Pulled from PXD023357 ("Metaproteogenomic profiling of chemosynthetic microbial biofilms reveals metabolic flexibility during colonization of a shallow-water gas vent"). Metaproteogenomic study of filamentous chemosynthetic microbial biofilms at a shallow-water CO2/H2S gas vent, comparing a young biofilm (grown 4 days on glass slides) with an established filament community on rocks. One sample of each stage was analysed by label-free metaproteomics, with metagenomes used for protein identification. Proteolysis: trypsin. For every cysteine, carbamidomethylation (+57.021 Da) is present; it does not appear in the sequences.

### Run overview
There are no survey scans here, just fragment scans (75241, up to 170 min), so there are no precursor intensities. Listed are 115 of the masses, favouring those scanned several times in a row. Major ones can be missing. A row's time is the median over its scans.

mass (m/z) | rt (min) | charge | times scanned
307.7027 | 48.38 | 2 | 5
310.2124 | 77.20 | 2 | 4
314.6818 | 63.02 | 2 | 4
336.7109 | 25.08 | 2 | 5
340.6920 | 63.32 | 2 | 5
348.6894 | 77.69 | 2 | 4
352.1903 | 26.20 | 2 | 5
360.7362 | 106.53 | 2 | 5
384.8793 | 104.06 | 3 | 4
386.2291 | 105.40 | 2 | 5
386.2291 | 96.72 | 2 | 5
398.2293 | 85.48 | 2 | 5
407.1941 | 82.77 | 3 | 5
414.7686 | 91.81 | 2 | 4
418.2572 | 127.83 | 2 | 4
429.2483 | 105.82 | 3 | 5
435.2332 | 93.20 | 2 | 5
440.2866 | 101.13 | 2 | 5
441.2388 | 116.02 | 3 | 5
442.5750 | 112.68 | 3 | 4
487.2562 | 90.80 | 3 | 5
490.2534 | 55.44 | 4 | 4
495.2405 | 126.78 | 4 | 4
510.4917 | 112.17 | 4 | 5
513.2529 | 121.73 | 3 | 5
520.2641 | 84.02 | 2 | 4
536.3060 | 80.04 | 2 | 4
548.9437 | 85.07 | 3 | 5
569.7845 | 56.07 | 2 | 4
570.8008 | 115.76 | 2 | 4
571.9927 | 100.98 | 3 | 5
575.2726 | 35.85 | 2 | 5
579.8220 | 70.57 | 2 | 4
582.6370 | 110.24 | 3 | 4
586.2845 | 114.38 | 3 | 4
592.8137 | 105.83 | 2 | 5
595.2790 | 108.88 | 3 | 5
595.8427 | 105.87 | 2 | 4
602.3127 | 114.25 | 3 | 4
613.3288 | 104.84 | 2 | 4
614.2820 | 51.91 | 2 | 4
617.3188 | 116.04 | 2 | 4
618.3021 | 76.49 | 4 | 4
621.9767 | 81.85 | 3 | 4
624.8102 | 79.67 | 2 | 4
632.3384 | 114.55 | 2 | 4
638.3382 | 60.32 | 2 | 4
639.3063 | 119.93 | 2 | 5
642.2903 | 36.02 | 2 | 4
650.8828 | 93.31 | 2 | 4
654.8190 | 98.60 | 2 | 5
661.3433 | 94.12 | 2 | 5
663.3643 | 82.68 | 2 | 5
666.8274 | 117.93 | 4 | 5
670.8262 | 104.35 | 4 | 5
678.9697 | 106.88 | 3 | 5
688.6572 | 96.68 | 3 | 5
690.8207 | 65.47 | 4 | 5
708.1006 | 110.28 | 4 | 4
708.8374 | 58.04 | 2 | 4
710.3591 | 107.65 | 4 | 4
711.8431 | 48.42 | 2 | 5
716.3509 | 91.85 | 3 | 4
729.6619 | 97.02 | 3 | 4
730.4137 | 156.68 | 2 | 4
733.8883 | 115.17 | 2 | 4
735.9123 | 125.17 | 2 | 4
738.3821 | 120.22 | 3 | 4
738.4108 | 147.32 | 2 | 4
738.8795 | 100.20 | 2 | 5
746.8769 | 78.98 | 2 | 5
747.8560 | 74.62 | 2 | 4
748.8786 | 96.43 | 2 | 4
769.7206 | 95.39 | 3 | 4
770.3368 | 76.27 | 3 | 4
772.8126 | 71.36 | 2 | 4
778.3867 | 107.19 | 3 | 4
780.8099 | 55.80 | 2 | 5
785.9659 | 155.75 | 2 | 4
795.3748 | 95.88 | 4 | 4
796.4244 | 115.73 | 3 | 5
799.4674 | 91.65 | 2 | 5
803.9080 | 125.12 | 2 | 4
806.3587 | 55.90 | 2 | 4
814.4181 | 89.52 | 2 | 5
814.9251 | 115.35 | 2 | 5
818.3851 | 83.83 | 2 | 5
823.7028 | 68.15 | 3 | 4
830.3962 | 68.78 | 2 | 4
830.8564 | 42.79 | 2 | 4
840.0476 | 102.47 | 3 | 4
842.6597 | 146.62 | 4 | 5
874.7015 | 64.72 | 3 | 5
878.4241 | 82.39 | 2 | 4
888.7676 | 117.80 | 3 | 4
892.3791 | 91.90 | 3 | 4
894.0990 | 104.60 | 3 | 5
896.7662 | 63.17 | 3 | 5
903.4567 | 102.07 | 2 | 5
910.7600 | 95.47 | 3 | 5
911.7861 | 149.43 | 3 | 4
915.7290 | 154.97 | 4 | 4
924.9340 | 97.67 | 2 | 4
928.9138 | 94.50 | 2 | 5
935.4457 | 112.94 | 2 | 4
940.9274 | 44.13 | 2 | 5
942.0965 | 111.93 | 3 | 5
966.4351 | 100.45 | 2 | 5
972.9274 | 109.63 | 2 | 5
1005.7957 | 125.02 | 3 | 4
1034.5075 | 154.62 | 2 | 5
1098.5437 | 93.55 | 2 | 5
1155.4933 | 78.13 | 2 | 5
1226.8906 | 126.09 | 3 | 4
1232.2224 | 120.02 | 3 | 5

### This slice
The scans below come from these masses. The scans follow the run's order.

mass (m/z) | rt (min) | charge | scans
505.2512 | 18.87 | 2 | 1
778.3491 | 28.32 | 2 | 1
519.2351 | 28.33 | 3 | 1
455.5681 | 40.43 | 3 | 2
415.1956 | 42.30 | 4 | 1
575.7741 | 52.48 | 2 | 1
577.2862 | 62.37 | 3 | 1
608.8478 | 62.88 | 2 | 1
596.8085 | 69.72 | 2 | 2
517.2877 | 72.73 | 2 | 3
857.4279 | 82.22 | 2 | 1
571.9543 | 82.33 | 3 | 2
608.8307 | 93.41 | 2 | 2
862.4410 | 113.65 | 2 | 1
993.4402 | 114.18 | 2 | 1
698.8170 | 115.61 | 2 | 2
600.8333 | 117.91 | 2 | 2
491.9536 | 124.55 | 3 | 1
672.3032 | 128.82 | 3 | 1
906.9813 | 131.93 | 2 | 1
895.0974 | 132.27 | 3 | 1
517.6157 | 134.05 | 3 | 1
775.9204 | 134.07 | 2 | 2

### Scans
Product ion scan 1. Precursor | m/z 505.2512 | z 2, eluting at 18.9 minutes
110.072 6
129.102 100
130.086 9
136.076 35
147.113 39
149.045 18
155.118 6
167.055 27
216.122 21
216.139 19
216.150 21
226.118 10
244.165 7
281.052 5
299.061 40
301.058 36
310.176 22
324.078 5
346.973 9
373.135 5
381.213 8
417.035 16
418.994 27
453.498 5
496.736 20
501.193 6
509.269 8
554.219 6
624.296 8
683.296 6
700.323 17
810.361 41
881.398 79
Annotated peaks: 147.113 (y1+ +K), 310.176 (y2+ +Y), 381.213 (y3+ +A), 509.269 (y4+ +Q), 624.296 (y5+ +D), 810.361 (y7+ +GE), 881.398 (y8+ +A), 700.323 (b7+), 129.102 (y1-H2O+), 130.086 (y1-NH3+), 683.296 (b7-NH3+), 496.736 (p-NH3++), 373.135 (internal EDQ), 136.076 (imm(Y))
Sequence: KAGEDQAYK - 0.99

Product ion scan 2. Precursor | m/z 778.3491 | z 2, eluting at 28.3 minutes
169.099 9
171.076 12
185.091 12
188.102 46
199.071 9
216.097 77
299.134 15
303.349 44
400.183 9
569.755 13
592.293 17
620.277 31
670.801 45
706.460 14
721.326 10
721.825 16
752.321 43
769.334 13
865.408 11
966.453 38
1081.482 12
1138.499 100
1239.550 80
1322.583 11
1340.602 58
Annotated peaks: 592.293 (y5+), 752.321 (y6+ +C), 865.408 (y7+ +L), 966.453 (y8+ +T), 1081.482 (y9+ +D), 1138.499 (y10+ +G), 569.755 (y10++), 1239.550 (y11+ +T), 620.277 (y11++), 1340.602 (y12+ +T), 670.801 (y12++), 721.326 (y13++ +T), 216.097 (b2+ +NT), 1322.583 (y12-H2O+), 199.071 (b2-NH3+), 299.134 (b3-H2O+), 400.183 (b4-H2O+), 188.102 (a2+), 721.825 (y13++ 13C)
Sequence: NTTTGDTLCSDKDK - 0.99

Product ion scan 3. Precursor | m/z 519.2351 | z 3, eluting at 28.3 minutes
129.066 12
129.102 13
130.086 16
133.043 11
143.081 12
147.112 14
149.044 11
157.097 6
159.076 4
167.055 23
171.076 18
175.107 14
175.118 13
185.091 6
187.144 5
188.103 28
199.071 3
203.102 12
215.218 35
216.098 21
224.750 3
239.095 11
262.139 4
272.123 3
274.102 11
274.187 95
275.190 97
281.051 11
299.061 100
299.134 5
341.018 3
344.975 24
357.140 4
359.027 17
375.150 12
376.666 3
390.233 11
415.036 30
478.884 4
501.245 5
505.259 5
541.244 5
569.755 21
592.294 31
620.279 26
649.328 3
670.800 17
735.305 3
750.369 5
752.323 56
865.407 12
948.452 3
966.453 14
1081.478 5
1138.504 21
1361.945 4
The same neutral mass as scan 2, at another charge and at about the same time. The peaks in common include that scan's y6+, y7+, y8+, y9+, y10+, y10++, y11++ and y12++.
Annotated peaks: 147.112 (y1+ +K), 262.139 (y2+ +D), 390.233 (y3+ +K), 505.259 (y4+ +D), 592.294 (y5+ +S), 752.323 (y6+ +C), 376.666 (y6++), 865.407 (y7+ +L), 966.453 (y8+ +T), 1081.478 (y9+ +D), 541.244 (y9++), 1138.504 (y10+ +G), 569.755 (y10++), 620.279 (y11++ +T), 670.800 (y12++ +T), 216.098 (b2+ +NT), 129.102 (y1-H2O+), 130.086 (y1-NH3+), 948.452 (y8-H2O+), 199.071 (b2-NH3+), 299.134 (b3-H2O+), 188.103 (a2+), 274.102 (internal TGD), 375.150 (internal TTGD), 133.043 (imm(C(cam)))
Sequence: NTTTGDTLCSDKDK - 0.99

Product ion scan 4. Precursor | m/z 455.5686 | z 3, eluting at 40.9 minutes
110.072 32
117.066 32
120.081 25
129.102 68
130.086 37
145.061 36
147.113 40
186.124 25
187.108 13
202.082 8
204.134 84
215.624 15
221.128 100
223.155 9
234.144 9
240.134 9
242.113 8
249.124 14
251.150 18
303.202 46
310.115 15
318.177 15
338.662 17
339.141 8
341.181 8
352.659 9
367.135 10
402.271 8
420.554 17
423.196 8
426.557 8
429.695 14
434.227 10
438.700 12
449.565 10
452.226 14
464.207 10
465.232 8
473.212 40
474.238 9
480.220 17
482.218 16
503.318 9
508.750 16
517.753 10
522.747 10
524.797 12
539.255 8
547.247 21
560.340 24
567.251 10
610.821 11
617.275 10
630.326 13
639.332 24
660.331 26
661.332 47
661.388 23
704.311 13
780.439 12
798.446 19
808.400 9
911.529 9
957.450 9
Annotated peaks: 147.113 (y1+ +K), 204.134 (y2+ +G), 303.202 (y3+ +V), 402.271 (y4+ +V), 503.318 (y5+ +T), 560.340 (y6+ +G), 661.388 (y7+ +T), 798.446 (y8+ +H), 911.529 (y9+ +L), 524.797 (y10++ +H), 610.821 (y12++ +GD), 639.332 (y13++ +G), 426.557 (y13+++), 145.061 (b2+ +SG), 202.082 (b3+ +G), 567.251 (b6+ +DHL), 704.311 (b7+ +H), 352.659 (b7++), 482.218 (b10++ +TGT), 129.102 (y1-H2O+), 130.086 (y1-NH3+), 186.124 (y2-H2O+), 187.108 (y2-NH3+), 780.439 (y8-H2O+), 630.326 (y13-H2O++), 473.212 (b10-H2O++), 522.747 (b11-H2O++), 117.066 (a2+), 539.255 (a6+), 449.565 (p-H2O+++), 223.155 (internal HL-CO), 251.150 (internal HL), 310.115 (internal GDH), 367.135 (internal GGDH), 423.196 (internal GDHL), 110.072 (imm(H))
Sequence: SGGDHLHTGTVVGK - 0.99

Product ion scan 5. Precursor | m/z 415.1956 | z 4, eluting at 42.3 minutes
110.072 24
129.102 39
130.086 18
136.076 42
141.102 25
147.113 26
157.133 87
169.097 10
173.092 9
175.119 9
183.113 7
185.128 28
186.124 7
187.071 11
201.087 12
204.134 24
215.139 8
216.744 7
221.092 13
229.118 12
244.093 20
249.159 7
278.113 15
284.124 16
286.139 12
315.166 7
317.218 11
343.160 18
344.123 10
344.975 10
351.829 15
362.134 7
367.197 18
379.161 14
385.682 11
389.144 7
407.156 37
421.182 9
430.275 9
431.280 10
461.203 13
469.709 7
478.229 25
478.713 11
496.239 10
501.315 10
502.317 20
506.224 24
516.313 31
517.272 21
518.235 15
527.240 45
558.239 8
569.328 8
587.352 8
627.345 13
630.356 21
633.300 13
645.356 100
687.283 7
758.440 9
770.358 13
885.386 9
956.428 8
Annotated peaks: 147.113 (y1+ +K), 204.134 (y2+ +G), 367.197 (y3+ +Y), 496.239 (y4+ +E), 633.300 (y5+ +H), 770.358 (y6+ +H), 385.682 (y6++), 885.386 (y7+ +D), 956.428 (y8+ +A), 478.713 (y8++), 527.240 (y9++ +P), 351.829 (y9+++), 221.092 (b2+ +YG), 278.113 (b3+ +G), 407.156 (b4+ +E), 506.224 (b5+ +V), 129.102 (y1-H2O+), 130.086 (y1-NH3+), 186.124 (y2-H2O+), 478.229 (y4-H2O+), 469.709 (y8-H2O++), 518.235 (y9-H2O++), 389.144 (b4-H2O+), 379.161 (a4+), 244.093 (internal GGE), 284.124 (internal PAD), 286.139 (internal GEV), 343.160 (internal GGEV), 421.182 (internal PADH), 558.239 (internal PADHH), 687.283 (internal PADHHE), 110.072 (imm(H)), 136.076 (imm(Y))
Sequence: YGGEVVPADHHEYGK - 0.99

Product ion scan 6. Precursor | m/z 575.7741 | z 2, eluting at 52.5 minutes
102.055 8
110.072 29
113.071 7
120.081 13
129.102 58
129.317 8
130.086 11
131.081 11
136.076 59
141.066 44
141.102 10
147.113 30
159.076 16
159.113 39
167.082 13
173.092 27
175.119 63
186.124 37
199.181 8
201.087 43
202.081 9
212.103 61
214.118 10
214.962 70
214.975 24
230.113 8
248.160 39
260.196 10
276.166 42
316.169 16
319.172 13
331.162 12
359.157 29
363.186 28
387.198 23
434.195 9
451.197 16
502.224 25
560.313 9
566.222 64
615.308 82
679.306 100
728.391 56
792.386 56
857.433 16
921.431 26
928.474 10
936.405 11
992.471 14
Annotated peaks: 175.119 (y1+ +R), 451.197 (y3+ +M[Oxidation]E), 566.222 (y4+ +D), 679.306 (y5+ +I), 792.386 (y6+ +I), 921.431 (y7+ +E), 992.471 (y8+ +A), 159.076 (b2+ +GT), 230.113 (b3+ +A), 359.157 (b4+ +E), 387.198 (y3-CH4SO+), 502.224 (y4-CH4SO+), 615.308 (y5-CH4SO+), 728.391 (y6-CH4SO+), 857.433 (y7-CH4SO+), 928.474 (y8-CH4SO+), 141.066 (b2-H2O+), 212.103 (b3-H2O+), 131.081 (a2+), 331.162 (a4+), 102.055 (imm(E))
Sequence: GTAEIIDM[Oxidation]ER - 0.99

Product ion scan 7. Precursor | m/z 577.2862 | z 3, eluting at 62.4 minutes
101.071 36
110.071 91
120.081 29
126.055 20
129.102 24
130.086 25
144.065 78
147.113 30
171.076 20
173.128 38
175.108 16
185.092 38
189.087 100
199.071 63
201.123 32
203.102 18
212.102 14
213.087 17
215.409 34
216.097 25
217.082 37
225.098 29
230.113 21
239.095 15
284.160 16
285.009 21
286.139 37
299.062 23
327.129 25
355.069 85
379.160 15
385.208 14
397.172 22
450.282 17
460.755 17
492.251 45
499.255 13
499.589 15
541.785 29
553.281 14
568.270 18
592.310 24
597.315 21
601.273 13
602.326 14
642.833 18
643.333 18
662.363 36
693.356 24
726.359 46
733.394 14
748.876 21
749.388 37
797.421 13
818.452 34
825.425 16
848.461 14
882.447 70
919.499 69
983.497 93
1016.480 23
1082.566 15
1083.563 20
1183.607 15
Annotated peaks: 147.113 (y1+ +K), 450.282 (y3+ +FR), 597.315 (y4+ +M[Oxidation]), 726.359 (y5+ +E), 825.425 (y6+ +V), 882.447 (y7+ +G), 983.497 (y8+ +T), 492.251 (y8++), 1082.566 (y9+ +V), 541.785 (y9++), 1183.607 (y10+ +T), 592.310 (y10++), 642.833 (y11++ +T), 129.102 (y1-H2O+), 130.086 (y1-NH3+), 662.363 (y5-CH4SO+), 818.452 (y7-CH4SO+), 919.499 (y8-CH4SO+), 286.139 (internal GVE), 101.071 (imm(Q)), 120.081 (imm(F)), 643.333 (y11++ 13C), 1083.563 (y9+ 13C)
Sequence: DNQSTTVTGVEM[Oxidation]FRK via the M+1 peak - 0.85; or DN[Deamidated]QSTTVTGVEM[Oxidation]FRK - 0.05
The extra dalton could be deamidation or an isotope peak.

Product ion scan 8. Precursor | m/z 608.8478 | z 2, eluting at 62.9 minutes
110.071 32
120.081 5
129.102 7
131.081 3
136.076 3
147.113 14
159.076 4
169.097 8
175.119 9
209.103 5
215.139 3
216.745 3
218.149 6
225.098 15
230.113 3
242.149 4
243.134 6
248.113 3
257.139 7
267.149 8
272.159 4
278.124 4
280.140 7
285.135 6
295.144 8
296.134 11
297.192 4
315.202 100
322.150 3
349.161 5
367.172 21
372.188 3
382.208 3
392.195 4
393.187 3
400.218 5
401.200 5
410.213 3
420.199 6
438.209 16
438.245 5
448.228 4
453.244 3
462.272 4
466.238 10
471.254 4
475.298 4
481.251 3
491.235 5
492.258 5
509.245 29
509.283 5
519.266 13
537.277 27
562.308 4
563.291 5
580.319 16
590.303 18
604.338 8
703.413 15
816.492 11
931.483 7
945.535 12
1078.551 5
Annotated peaks: 175.119 (y1+ +R), 475.298 (y4+ +TAK), 604.338 (y5+ +E), 703.413 (y6+ +V), 816.492 (y7+ +I), 945.535 (y8+ +E), 159.076 (b2+ +SA), 272.159 (b3+ +L), 401.200 (b4+ +E), 131.081 (a2+)
Sequence: SALEIVETAKR - 0.90

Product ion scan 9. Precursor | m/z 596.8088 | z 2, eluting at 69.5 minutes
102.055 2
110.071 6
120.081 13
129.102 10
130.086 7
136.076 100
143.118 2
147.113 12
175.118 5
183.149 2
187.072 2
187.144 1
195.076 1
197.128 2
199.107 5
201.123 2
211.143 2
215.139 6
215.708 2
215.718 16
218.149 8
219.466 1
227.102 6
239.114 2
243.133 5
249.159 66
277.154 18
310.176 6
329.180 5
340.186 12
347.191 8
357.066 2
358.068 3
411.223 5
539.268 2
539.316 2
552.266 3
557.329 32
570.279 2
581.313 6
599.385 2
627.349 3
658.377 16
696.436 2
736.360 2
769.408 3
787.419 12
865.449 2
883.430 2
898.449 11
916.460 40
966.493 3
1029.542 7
Annotated peaks: 147.113 (y1+ +K), 218.149 (y2+ +A), 347.191 (y3+ +E), 557.329 (y5+ +PL), 658.377 (y6+ +T), 787.419 (y7+ +E), 916.460 (y8+ +E), 1029.542 (y9+ +L), 277.154 (b2+ +YL), 129.102 (y1-H2O+), 130.086 (y1-NH3+), 201.123 (y2-NH3+), 329.180 (y3-H2O+), 539.316 (y5-H2O+), 769.408 (y7-H2O+), 898.449 (y8-H2O+), 249.159 (a2+), 183.149 (internal PL-CO), 199.107 (internal TP), 211.143 (internal PL), 215.139 (internal LE-CO), 243.133 (internal LE), 340.186 (internal PLE), 411.223 (internal PLEA), 102.055 (imm(E)), 136.076 (imm(Y))
Sequence: YLEETPLEAK - 0.99

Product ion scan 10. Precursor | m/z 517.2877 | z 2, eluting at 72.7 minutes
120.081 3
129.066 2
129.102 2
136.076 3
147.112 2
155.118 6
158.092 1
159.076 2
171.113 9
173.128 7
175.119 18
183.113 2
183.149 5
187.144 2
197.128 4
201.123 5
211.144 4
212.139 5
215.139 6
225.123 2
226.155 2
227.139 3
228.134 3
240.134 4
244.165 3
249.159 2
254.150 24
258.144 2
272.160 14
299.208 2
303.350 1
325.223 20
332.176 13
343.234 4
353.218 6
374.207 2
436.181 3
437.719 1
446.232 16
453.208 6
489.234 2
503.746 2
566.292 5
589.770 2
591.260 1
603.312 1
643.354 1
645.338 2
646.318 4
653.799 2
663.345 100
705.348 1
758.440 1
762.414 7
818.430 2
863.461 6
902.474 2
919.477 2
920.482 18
Annotated peaks: 175.119 (y1+ +R), 453.208 (y3+ +YD), 566.292 (y4+ +I), 663.345 (y5+ +P), 332.176 (y5++), 762.414 (y6+ +V), 863.461 (y7+ +T), 920.482 (y8+ +G), 171.113 (b2+ +IG), 272.160 (b3+ +T), 158.092 (y1-NH3+), 436.181 (y3-NH3+), 645.338 (y5-H2O+), 646.318 (y5-NH3+), 902.474 (y8-H2O+), 254.150 (b3-H2O+), 353.218 (b4-H2O+), 244.165 (a3+), 159.076 (internal GT), 173.128 (internal TV-CO), 183.113 (internal TV-H2O), 183.149 (internal PI-CO), 197.128 (internal VP), 201.123 (internal TV), 211.144 (internal PI), 240.134 (internal GTV-H2O), 258.144 (internal GTV), 374.207 (internal PIY), 489.234 (internal PIYD), 136.076 (imm(Y))
Sequence: IGTVPIYDR - 0.99

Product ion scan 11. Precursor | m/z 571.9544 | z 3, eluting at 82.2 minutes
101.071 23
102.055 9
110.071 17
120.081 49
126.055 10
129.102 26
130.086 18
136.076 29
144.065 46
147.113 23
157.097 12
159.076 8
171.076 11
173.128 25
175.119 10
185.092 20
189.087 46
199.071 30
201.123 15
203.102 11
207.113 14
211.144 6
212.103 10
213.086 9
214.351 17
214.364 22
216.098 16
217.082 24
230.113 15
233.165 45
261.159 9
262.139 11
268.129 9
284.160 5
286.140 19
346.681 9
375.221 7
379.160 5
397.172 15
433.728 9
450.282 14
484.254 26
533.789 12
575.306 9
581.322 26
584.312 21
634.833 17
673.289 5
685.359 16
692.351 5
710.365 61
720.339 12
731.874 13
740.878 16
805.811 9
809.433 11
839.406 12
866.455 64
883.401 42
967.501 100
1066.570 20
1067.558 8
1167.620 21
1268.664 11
Annotated peaks: 147.113 (y1+ +K), 450.282 (y3+ +FR), 581.322 (y4+ +M), 710.365 (y5+ +E), 809.433 (y6+ +V), 866.455 (y7+ +G), 433.728 (y7++), 967.501 (y8+ +T), 484.254 (y8++), 1066.570 (y9+ +V), 533.789 (y9++), 1167.620 (y10+ +T), 584.312 (y10++), 1268.664 (y11+ +T), 634.833 (y11++), 129.102 (y1-H2O+), 130.086 (y1-NH3+), 692.351 (y5-H2O+), 346.681 (y5-H2O++), 575.306 (y10-H2O++), 157.097 (internal GV), 159.076 (internal TG), 171.076 (internal ST-H2O), 173.128 (internal TV-CO), 185.092 (internal TT-H2O), 189.087 (internal ST), 201.123 (internal TV), 203.102 (internal TT), 216.098 (internal QS), 268.129 (internal GVE-H2O), 286.140 (internal GVE), 101.071 (imm(Q)), 102.055 (imm(E)), 120.081 (imm(F))
Sequence: DNQSTTVTGVEMFRK via the M+1 peak - 0.85; or DN[Deamidated]QSTTVTGVEMFRK - 0.05
The extra dalton could be deamidation or an isotope peak.

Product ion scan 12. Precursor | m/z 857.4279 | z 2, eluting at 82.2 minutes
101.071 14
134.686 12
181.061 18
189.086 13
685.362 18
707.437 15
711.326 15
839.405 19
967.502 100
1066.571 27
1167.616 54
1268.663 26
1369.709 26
Annotated peaks: 967.502 (y8+), 1066.571 (y9+ +V), 1167.616 (y10+ +T), 1268.663 (y11+ +T), 189.086 (internal ST), 101.071 (imm(Q))
Sequence: DNQSTTVTGVEMFRK via the M+1 peak - 0.85

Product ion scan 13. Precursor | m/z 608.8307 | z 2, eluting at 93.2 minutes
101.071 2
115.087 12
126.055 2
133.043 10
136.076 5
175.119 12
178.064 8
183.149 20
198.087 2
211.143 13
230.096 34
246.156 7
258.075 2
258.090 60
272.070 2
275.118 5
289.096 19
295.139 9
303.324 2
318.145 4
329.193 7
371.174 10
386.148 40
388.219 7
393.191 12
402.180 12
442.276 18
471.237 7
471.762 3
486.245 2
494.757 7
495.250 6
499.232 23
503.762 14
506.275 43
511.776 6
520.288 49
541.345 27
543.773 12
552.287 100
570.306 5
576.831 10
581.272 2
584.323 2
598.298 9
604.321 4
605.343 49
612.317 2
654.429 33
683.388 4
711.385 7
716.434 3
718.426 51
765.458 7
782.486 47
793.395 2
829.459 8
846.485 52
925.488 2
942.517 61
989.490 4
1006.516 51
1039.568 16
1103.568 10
Annotated peaks: 175.119 (y1+ +R), 246.156 (y2+ +A), 393.191 (y3+ +M[Oxidation]), 506.275 (y4+ +L), 605.343 (y5+ +V), 718.426 (y6+ +L), 846.485 (y7+ +Q), 1006.516 (y8+ +C), 503.762 (y8++), 1103.568 (y9+ +P), 552.287 (y9++), 211.143 (b2+ +IP), 371.174 (b3+ +C), 499.232 (b4+ +Q), 612.317 (b5+ +L), 711.385 (b6+ +V), 329.193 (y3-CH4SO+), 442.276 (y4-CH4SO+), 541.345 (y5-CH4SO+), 654.429 (y6-CH4SO+), 782.486 (y7-CH4SO+), 829.459 (y7-NH3+), 942.517 (y8-CH4SO+), 989.490 (y8-NH3+), 471.762 (y8-CH4SO++), 495.250 (y8-NH3++), 1039.568 (y9-CH4SO+), 520.288 (y9-CH4SO++), 543.773 (y9-NH3++), 183.149 (a2+), 471.237 (a4+), 584.323 (a5+), 683.388 (a6+), 576.831 (p-CH4SO++), 230.096 (internal PC-CO), 258.090 (internal PC), 289.096 (internal CQ), 386.148 (internal PCQ), 402.180 (internal CQL), 598.298 (internal PCQLV), 101.071 (imm(Q)), 133.043 (imm(C(cam)))
Sequence: IPCQLVLM[Oxidation]AR - 0.99

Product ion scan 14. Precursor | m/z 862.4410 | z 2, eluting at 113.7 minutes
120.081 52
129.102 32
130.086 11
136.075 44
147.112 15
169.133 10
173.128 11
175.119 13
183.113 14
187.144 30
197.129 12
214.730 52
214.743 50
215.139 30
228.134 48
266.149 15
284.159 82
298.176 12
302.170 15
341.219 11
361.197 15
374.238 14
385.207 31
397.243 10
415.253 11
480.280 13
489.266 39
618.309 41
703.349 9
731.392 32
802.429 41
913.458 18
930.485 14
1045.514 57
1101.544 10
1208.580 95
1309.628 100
Annotated peaks: 147.112 (y1+ +K), 374.238 (y3+ +NI), 489.266 (y4+ +D), 618.309 (y5+ +E), 731.392 (y6+ +L), 802.429 (y7+ +A), 930.485 (y8+ +Q), 1045.514 (y9+ +D), 1208.580 (y10+ +Y), 1309.628 (y11+ +T), 302.170 (b3+ +LST), 415.253 (b4+ +L), 129.102 (y1-H2O+), 130.086 (y1-NH3+), 913.458 (y8-NH3+), 703.349 (y12-NH3++), 183.113 (b2-H2O+), 284.159 (b3-H2O+), 397.243 (b4-H2O+), 173.128 (a2+), 187.144 (internal TL-CO), 197.129 (internal TL-H2O), 215.139 (internal TL), 228.134 (internal NI), 136.075 (imm(Y))
Sequence: LSTLTYDQALEDNIK - 0.99

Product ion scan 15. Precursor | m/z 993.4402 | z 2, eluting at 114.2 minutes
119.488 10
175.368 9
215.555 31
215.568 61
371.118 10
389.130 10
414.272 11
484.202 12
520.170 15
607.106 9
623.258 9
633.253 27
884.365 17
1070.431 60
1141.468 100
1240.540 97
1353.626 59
Annotated peaks: 623.258 (y6+), 884.365 (y8+ +NF), 1070.431 (y10+ +GE), 1141.468 (y11+ +A), 1240.540 (y12+ +V), 1353.626 (y13+ +I), 520.170 (b5+), 633.253 (b6+ +I), 389.130 (internal SEGD)
Sequence: MSEGDIIVAGENFGCGSSR - 0.90

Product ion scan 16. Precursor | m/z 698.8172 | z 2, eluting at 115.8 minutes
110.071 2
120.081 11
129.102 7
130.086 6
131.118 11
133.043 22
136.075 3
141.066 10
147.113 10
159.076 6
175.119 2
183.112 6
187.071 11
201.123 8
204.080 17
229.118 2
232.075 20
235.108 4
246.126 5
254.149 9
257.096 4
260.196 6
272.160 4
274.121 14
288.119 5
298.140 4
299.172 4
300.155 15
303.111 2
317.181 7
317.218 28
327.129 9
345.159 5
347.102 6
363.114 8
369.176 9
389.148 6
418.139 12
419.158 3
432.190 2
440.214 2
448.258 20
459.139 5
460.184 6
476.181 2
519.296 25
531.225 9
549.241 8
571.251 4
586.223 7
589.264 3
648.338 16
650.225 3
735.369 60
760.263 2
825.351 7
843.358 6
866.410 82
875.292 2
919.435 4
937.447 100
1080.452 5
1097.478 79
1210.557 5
Annotated peaks: 147.113 (y1+ +K), 260.196 (y2+ +L), 317.218 (y3+ +G), 448.258 (y4+ +M), 519.296 (y5+ +A), 648.338 (y6+ +E), 866.410 (y8+ +M[Oxidation]A), 937.447 (y9+ +A), 1097.478 (y10+ +C), 549.241 (y10++), 1210.557 (y11+ +I), 187.071 (b2+ +AD), 300.155 (b3+ +I), 460.184 (b4+ +C), 531.225 (b5+ +A), 129.102 (y1-H2O+), 130.086 (y1-NH3+), 919.435 (y9-H2O+), 1080.452 (y10-NH3+), 159.076 (a2+), 272.160 (a3+), 432.190 (a4+), 201.123 (internal DI-CO), 204.080 (internal CA-CO), 229.118 (internal DI), 232.075 (internal CA), 246.126 (internal IC-CO), 274.121 (internal IC), 345.159 (internal ICA), 389.148 (internal DIC), 419.158 (internal AM[Oxidation]AE), 133.043 (imm(C(cam)))
Sequence: ADICAM[Oxidation]AEAMGLK - 0.99

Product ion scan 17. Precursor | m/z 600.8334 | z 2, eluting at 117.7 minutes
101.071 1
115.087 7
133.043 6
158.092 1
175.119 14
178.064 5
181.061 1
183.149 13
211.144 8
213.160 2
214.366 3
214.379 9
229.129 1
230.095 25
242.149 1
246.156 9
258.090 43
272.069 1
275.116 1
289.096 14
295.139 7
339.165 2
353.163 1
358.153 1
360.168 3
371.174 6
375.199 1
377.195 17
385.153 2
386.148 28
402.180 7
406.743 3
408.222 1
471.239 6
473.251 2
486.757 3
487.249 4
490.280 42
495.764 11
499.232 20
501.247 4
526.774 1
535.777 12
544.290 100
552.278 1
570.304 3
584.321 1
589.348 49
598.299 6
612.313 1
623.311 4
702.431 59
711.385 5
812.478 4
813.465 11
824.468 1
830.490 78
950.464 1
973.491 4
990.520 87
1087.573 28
Relative to scan 13, the neutral mass is about 15.99 Da lighter. Shared peaks include scan 13's b2+, b3+, b4+, b5+, b6+, y1+ and y2+. Moved by the same mass: scan 13's y3+ to 377.195, y4+ to 490.280, y5+ to 589.348, y6+ to 702.431, y7+ to 830.490.
Annotated peaks: 175.119 (y1+ +R), 246.156 (y2+ +A), 377.195 (y3+ +M), 490.280 (y4+ +L), 589.348 (y5+ +V), 702.431 (y6+ +L), 830.490 (y7+ +Q), 990.520 (y8+ +C), 495.764 (y8++), 1087.573 (y9+ +P), 544.290 (y9++), 211.144 (b2+ +IP), 371.174 (b3+ +C), 499.232 (b4+ +Q), 612.313 (b5+ +L), 711.385 (b6+ +V), 824.468 (b7+ +L), 158.092 (y1-NH3+), 229.129 (y2-NH3+), 360.168 (y3-NH3+), 473.251 (y4-NH3+), 813.465 (y7-NH3+), 973.491 (y8-NH3+), 487.249 (y8-NH3++), 535.777 (y9-NH3++), 353.163 (b3-H2O+), 183.149 (a2+), 471.239 (a4+), 584.321 (a5+), 213.160 (internal LV), 230.095 (internal PC-CO), 242.149 (internal QL), 258.090 (internal PC), 289.096 (internal CQ), 386.148 (internal PCQ), 402.180 (internal CQL), 501.247 (internal CQLV), 598.299 (internal PCQLV), 101.071 (imm(Q)), 133.043 (imm(C(cam)))
Sequence: IPCQLVLMAR - 0.99

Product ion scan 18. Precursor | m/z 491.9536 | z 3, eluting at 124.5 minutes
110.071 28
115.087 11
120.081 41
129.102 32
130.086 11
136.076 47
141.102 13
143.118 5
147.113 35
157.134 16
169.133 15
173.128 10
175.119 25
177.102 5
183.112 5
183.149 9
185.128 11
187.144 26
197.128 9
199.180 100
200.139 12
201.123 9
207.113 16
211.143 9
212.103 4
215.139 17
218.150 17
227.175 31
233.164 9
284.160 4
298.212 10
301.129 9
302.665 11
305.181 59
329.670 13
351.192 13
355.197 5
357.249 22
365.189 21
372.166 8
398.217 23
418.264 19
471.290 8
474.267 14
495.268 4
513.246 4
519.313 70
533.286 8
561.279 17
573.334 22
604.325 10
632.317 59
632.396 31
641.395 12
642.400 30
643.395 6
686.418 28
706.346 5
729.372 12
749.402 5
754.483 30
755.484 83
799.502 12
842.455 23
Annotated peaks: 147.113 (y1+ +K), 218.150 (y2+ +A), 305.181 (y3+ +S), 418.264 (y4+ +I), 519.313 (y5+ +T), 632.396 (y6+ +I), 398.217 (b3+ +FLH), 561.279 (b4+ +Y), 632.317 (b5+ +A), 729.372 (b6+ +P), 365.189 (b6++), 842.455 (b7+ +L), 129.102 (y1-H2O+), 130.086 (y1-NH3+), 200.139 (y2-H2O+), 201.123 (y2-NH3+), 233.164 (a2+), 533.286 (a4+), 604.325 (a5+), 183.149 (internal PL-CO), 187.144 (internal IT-CO), 197.128 (internal IT-H2O), 199.180 (internal LI-CO), 211.143 (internal PL), 215.139 (internal IT), 227.175 (internal LI), 301.129 (internal HY), 372.166 (internal HYA), 110.071 (imm(H)), 120.081 (imm(F)), 136.076 (imm(Y))
Sequence: FLHYAPLITISAK - 0.99

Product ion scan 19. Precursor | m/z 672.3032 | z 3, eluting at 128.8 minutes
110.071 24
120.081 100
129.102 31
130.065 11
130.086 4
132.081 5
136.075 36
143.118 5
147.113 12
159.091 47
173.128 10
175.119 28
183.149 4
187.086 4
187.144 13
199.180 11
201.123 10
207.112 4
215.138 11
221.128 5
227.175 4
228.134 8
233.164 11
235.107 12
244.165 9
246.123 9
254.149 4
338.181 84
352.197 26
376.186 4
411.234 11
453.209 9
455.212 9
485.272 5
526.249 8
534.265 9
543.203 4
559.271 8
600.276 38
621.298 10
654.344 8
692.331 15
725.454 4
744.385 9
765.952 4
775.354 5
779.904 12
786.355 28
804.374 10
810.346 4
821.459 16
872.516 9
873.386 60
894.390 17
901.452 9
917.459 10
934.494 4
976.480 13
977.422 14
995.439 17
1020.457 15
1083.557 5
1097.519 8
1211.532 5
Annotated peaks: none made
Sequence: unassigned

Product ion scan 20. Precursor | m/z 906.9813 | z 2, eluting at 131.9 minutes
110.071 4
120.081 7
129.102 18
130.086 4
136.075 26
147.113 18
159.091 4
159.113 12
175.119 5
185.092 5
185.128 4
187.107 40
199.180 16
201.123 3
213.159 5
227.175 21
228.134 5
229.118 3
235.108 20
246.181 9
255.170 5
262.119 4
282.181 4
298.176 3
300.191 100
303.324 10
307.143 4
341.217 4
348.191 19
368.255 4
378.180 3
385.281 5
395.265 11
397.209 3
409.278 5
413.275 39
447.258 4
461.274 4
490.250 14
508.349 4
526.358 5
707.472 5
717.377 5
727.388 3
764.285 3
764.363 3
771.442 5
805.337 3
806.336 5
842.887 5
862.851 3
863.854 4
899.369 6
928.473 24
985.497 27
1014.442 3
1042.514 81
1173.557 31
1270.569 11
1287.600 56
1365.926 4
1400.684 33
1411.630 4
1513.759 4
Annotated peaks: 147.113 (y1+ +K), 246.181 (y2+ +V), 490.250 (y4+ +DE), 717.377 (y6+ +NL), 928.473 (y8+ +PN), 985.497 (y9+ +G), 1042.514 (y10+ +G), 1173.557 (y11+ +M), 1287.600 (y12+ +N), 1400.684 (y13+ +L), 1513.759 (y14+ +L), 187.107 (b2+ +SV), 300.191 (b3+ +I), 413.275 (b4+ +L), 526.358 (b5+ +L), 771.442 (b7+ +NM), 129.102 (y1-H2O+), 130.086 (y1-NH3+), 1270.569 (y12-NH3+), 282.181 (b3-H2O+), 395.265 (b4-H2O+), 508.349 (b5-H2O+), 159.113 (a2+), 385.281 (a4+), 199.180 (internal IL-CO), 201.123 (internal LD-CO), 213.159 (internal VI), 227.175 (internal IL), 228.134 (internal LN), 229.118 (internal LD), 341.217 (internal LLN)
Sequence: SVILLNMGGPNNLDEVK - 0.99

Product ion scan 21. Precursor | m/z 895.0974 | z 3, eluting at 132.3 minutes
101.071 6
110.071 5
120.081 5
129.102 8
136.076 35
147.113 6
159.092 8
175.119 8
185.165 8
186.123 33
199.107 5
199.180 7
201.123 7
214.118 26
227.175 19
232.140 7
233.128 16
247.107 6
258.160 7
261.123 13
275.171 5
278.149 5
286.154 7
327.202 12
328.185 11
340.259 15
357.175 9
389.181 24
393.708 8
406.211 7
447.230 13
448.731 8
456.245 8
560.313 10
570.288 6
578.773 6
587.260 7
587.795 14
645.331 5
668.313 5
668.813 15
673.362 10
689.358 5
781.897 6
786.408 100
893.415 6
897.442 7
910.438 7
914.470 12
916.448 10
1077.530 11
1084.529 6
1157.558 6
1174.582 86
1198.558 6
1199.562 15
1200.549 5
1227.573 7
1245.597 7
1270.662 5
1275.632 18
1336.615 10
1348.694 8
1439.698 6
Annotated peaks: 175.119 (y1+ +R), 232.140 (y2+ +G), 447.230 (y4+ +SQ), 560.313 (y5+ +I), 689.358 (y6+ +E), 786.408 (y7+ +P), 393.708 (y7++), 914.470 (y8+ +Q), 1077.530 (y9+ +Y), 1174.582 (y10+ +P), 587.795 (y10++), 1275.632 (y11+ +T), 214.118 (b2+ +NV), 327.202 (b3+ +L), 456.245 (b4+ +E), 570.288 (b5+ +N), 910.438 (b8+ +PGW), 1245.597 (b11+ +YTA), 897.442 (y8-NH3+), 448.731 (y8-H2O++), 1157.558 (y10-NH3+), 893.415 (b8-NH3+), 1227.573 (b11-H2O+), 186.123 (a2+), 199.107 (internal TP), 201.123 (internal IS), 233.128 (internal PY-CO), 261.123 (internal PY), 357.175 (internal LEN), 389.181 (internal PYQ), 101.071 (imm(Q)), 136.076 (imm(Y)), 159.092 (imm(W))
Sequence: NVLENPGWYTAYTPYQPEISQGR - 0.99

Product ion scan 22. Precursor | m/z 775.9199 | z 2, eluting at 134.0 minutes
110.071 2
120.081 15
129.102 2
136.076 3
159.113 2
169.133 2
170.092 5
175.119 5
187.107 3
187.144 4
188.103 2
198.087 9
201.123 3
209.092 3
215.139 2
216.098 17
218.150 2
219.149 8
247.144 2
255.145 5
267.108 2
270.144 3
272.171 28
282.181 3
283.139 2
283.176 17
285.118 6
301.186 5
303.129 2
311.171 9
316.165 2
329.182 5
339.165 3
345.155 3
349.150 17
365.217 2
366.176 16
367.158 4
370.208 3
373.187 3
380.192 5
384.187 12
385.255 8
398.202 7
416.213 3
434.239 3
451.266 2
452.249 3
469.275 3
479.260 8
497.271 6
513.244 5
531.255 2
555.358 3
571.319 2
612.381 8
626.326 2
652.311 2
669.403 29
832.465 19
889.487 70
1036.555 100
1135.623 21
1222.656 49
Annotated peaks: 175.119 (y1+ +R), 272.171 (y2+ +P), 385.255 (y3+ +I), 555.358 (y5+ +GI), 612.381 (y6+ +G), 669.403 (y7+ +G), 832.465 (y8+ +Y), 889.487 (y9+ +G), 1036.555 (y10+ +F), 1135.623 (y11+ +V), 1222.656 (y12+ +S), 216.098 (b3+ +GGT), 329.182 (b4+ +I), 416.213 (b5+ +S), 255.145 (y2-NH3+), 198.087 (b3-H2O+), 311.171 (b4-H2O+), 398.202 (b5-H2O+), 497.271 (b6-H2O+), 188.103 (a3+), 301.186 (a4+), 159.113 (internal SV-CO), 187.107 (internal SV), 187.144 (internal TI-CO), 201.123 (internal IS), 215.139 (internal TI), 219.149 (internal VF-CO), 247.144 (internal VF), 120.081 (imm(F)), 136.076 (imm(Y))
Sequence: GGTISVFGYGGGIIPR - 0.99

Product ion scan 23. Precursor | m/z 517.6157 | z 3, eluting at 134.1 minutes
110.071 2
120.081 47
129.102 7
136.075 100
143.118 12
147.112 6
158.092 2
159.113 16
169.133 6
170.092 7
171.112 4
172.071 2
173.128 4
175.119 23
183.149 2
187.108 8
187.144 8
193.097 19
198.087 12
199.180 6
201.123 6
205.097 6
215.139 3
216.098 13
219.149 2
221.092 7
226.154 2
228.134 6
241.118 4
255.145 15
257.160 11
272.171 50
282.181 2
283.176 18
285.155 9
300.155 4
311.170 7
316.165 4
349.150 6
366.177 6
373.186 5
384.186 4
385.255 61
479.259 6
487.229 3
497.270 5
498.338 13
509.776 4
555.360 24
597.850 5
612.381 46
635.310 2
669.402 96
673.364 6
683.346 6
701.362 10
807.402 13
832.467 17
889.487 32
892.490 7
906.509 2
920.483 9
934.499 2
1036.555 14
The same neutral mass as scan 22, at another charge and at about the same time. Shared peaks include scan 22's y2+, y3+, y5+, y6+, y7+, y8+, y9+ and y10+.
Annotated peaks: 175.119 (y1+ +R), 272.171 (y2+ +P), 385.255 (y3+ +I), 498.338 (y4+ +I), 555.360 (y5+ +G), 612.381 (y6+ +G), 669.402 (y7+ +G), 832.467 (y8+ +Y), 889.487 (y9+ +G), 1036.555 (y10+ +F), 216.098 (b3+ +GGT), 158.092 (y1-NH3+), 255.145 (y2-NH3+), 198.087 (b3-H2O+), 311.170 (b4-H2O+), 497.270 (b6-H2O+), 701.362 (b8-H2O+), 143.118 (internal GI-CO), 159.113 (internal SV-CO), 171.112 (internal GI), 172.071 (internal GGG), 173.128 (internal IS-CO), 187.108 (internal SV), 187.144 (internal TI-CO), 193.097 (internal GY-CO), 201.123 (internal IS), 205.097 (internal FG), 215.139 (internal TI), 221.092 (internal GY), 228.134 (internal GGI), 285.155 (internal GGGI), 120.081 (imm(F)), 136.075 (imm(Y))
Sequence: GGTISVFGYGGGIIPR - 0.99

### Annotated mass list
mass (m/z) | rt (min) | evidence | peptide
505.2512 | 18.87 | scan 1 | KAGEDQAYK
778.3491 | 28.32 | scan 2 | NTTTGDTLCSDKDK
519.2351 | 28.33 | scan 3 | NTTTGDTLCSDKDK
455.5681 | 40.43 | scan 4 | SGGDHLHTGTVVGK
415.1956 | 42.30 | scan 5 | YGGEVVPADHHEYGK
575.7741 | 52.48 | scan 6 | GTAEIIDM[Oxidation]ER
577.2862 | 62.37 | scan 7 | DNQSTTVTGVEM[Oxidation]FRK via the M+1 peak
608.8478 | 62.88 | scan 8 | SALEIVETAKR
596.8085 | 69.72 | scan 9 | YLEETPLEAK
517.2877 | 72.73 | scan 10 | IGTVPIYDR
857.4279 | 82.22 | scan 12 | DNQSTTVTGVEMFRK via the M+1 peak
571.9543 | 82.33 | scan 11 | DNQSTTVTGVEMFRK via the M+1 peak
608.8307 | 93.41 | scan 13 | IPCQLVLM[Oxidation]AR
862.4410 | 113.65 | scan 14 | LSTLTYDQALEDNIK
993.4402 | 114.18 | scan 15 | MSEGDIIVAGENFGCGSSR
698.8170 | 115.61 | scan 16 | ADICAM[Oxidation]AEAMGLK
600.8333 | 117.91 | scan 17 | IPCQLVLMAR
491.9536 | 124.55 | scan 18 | FLHYAPLITISAK
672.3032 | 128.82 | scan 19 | unassigned
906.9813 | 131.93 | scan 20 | SVILLNMGGPNNLDEVK
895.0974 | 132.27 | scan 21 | NVLENPGWYTAYTPYQPEISQGR
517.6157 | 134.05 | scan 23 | GGTISVFGYGGGIIPR
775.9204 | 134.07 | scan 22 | GGTISVFGYGGGIIPR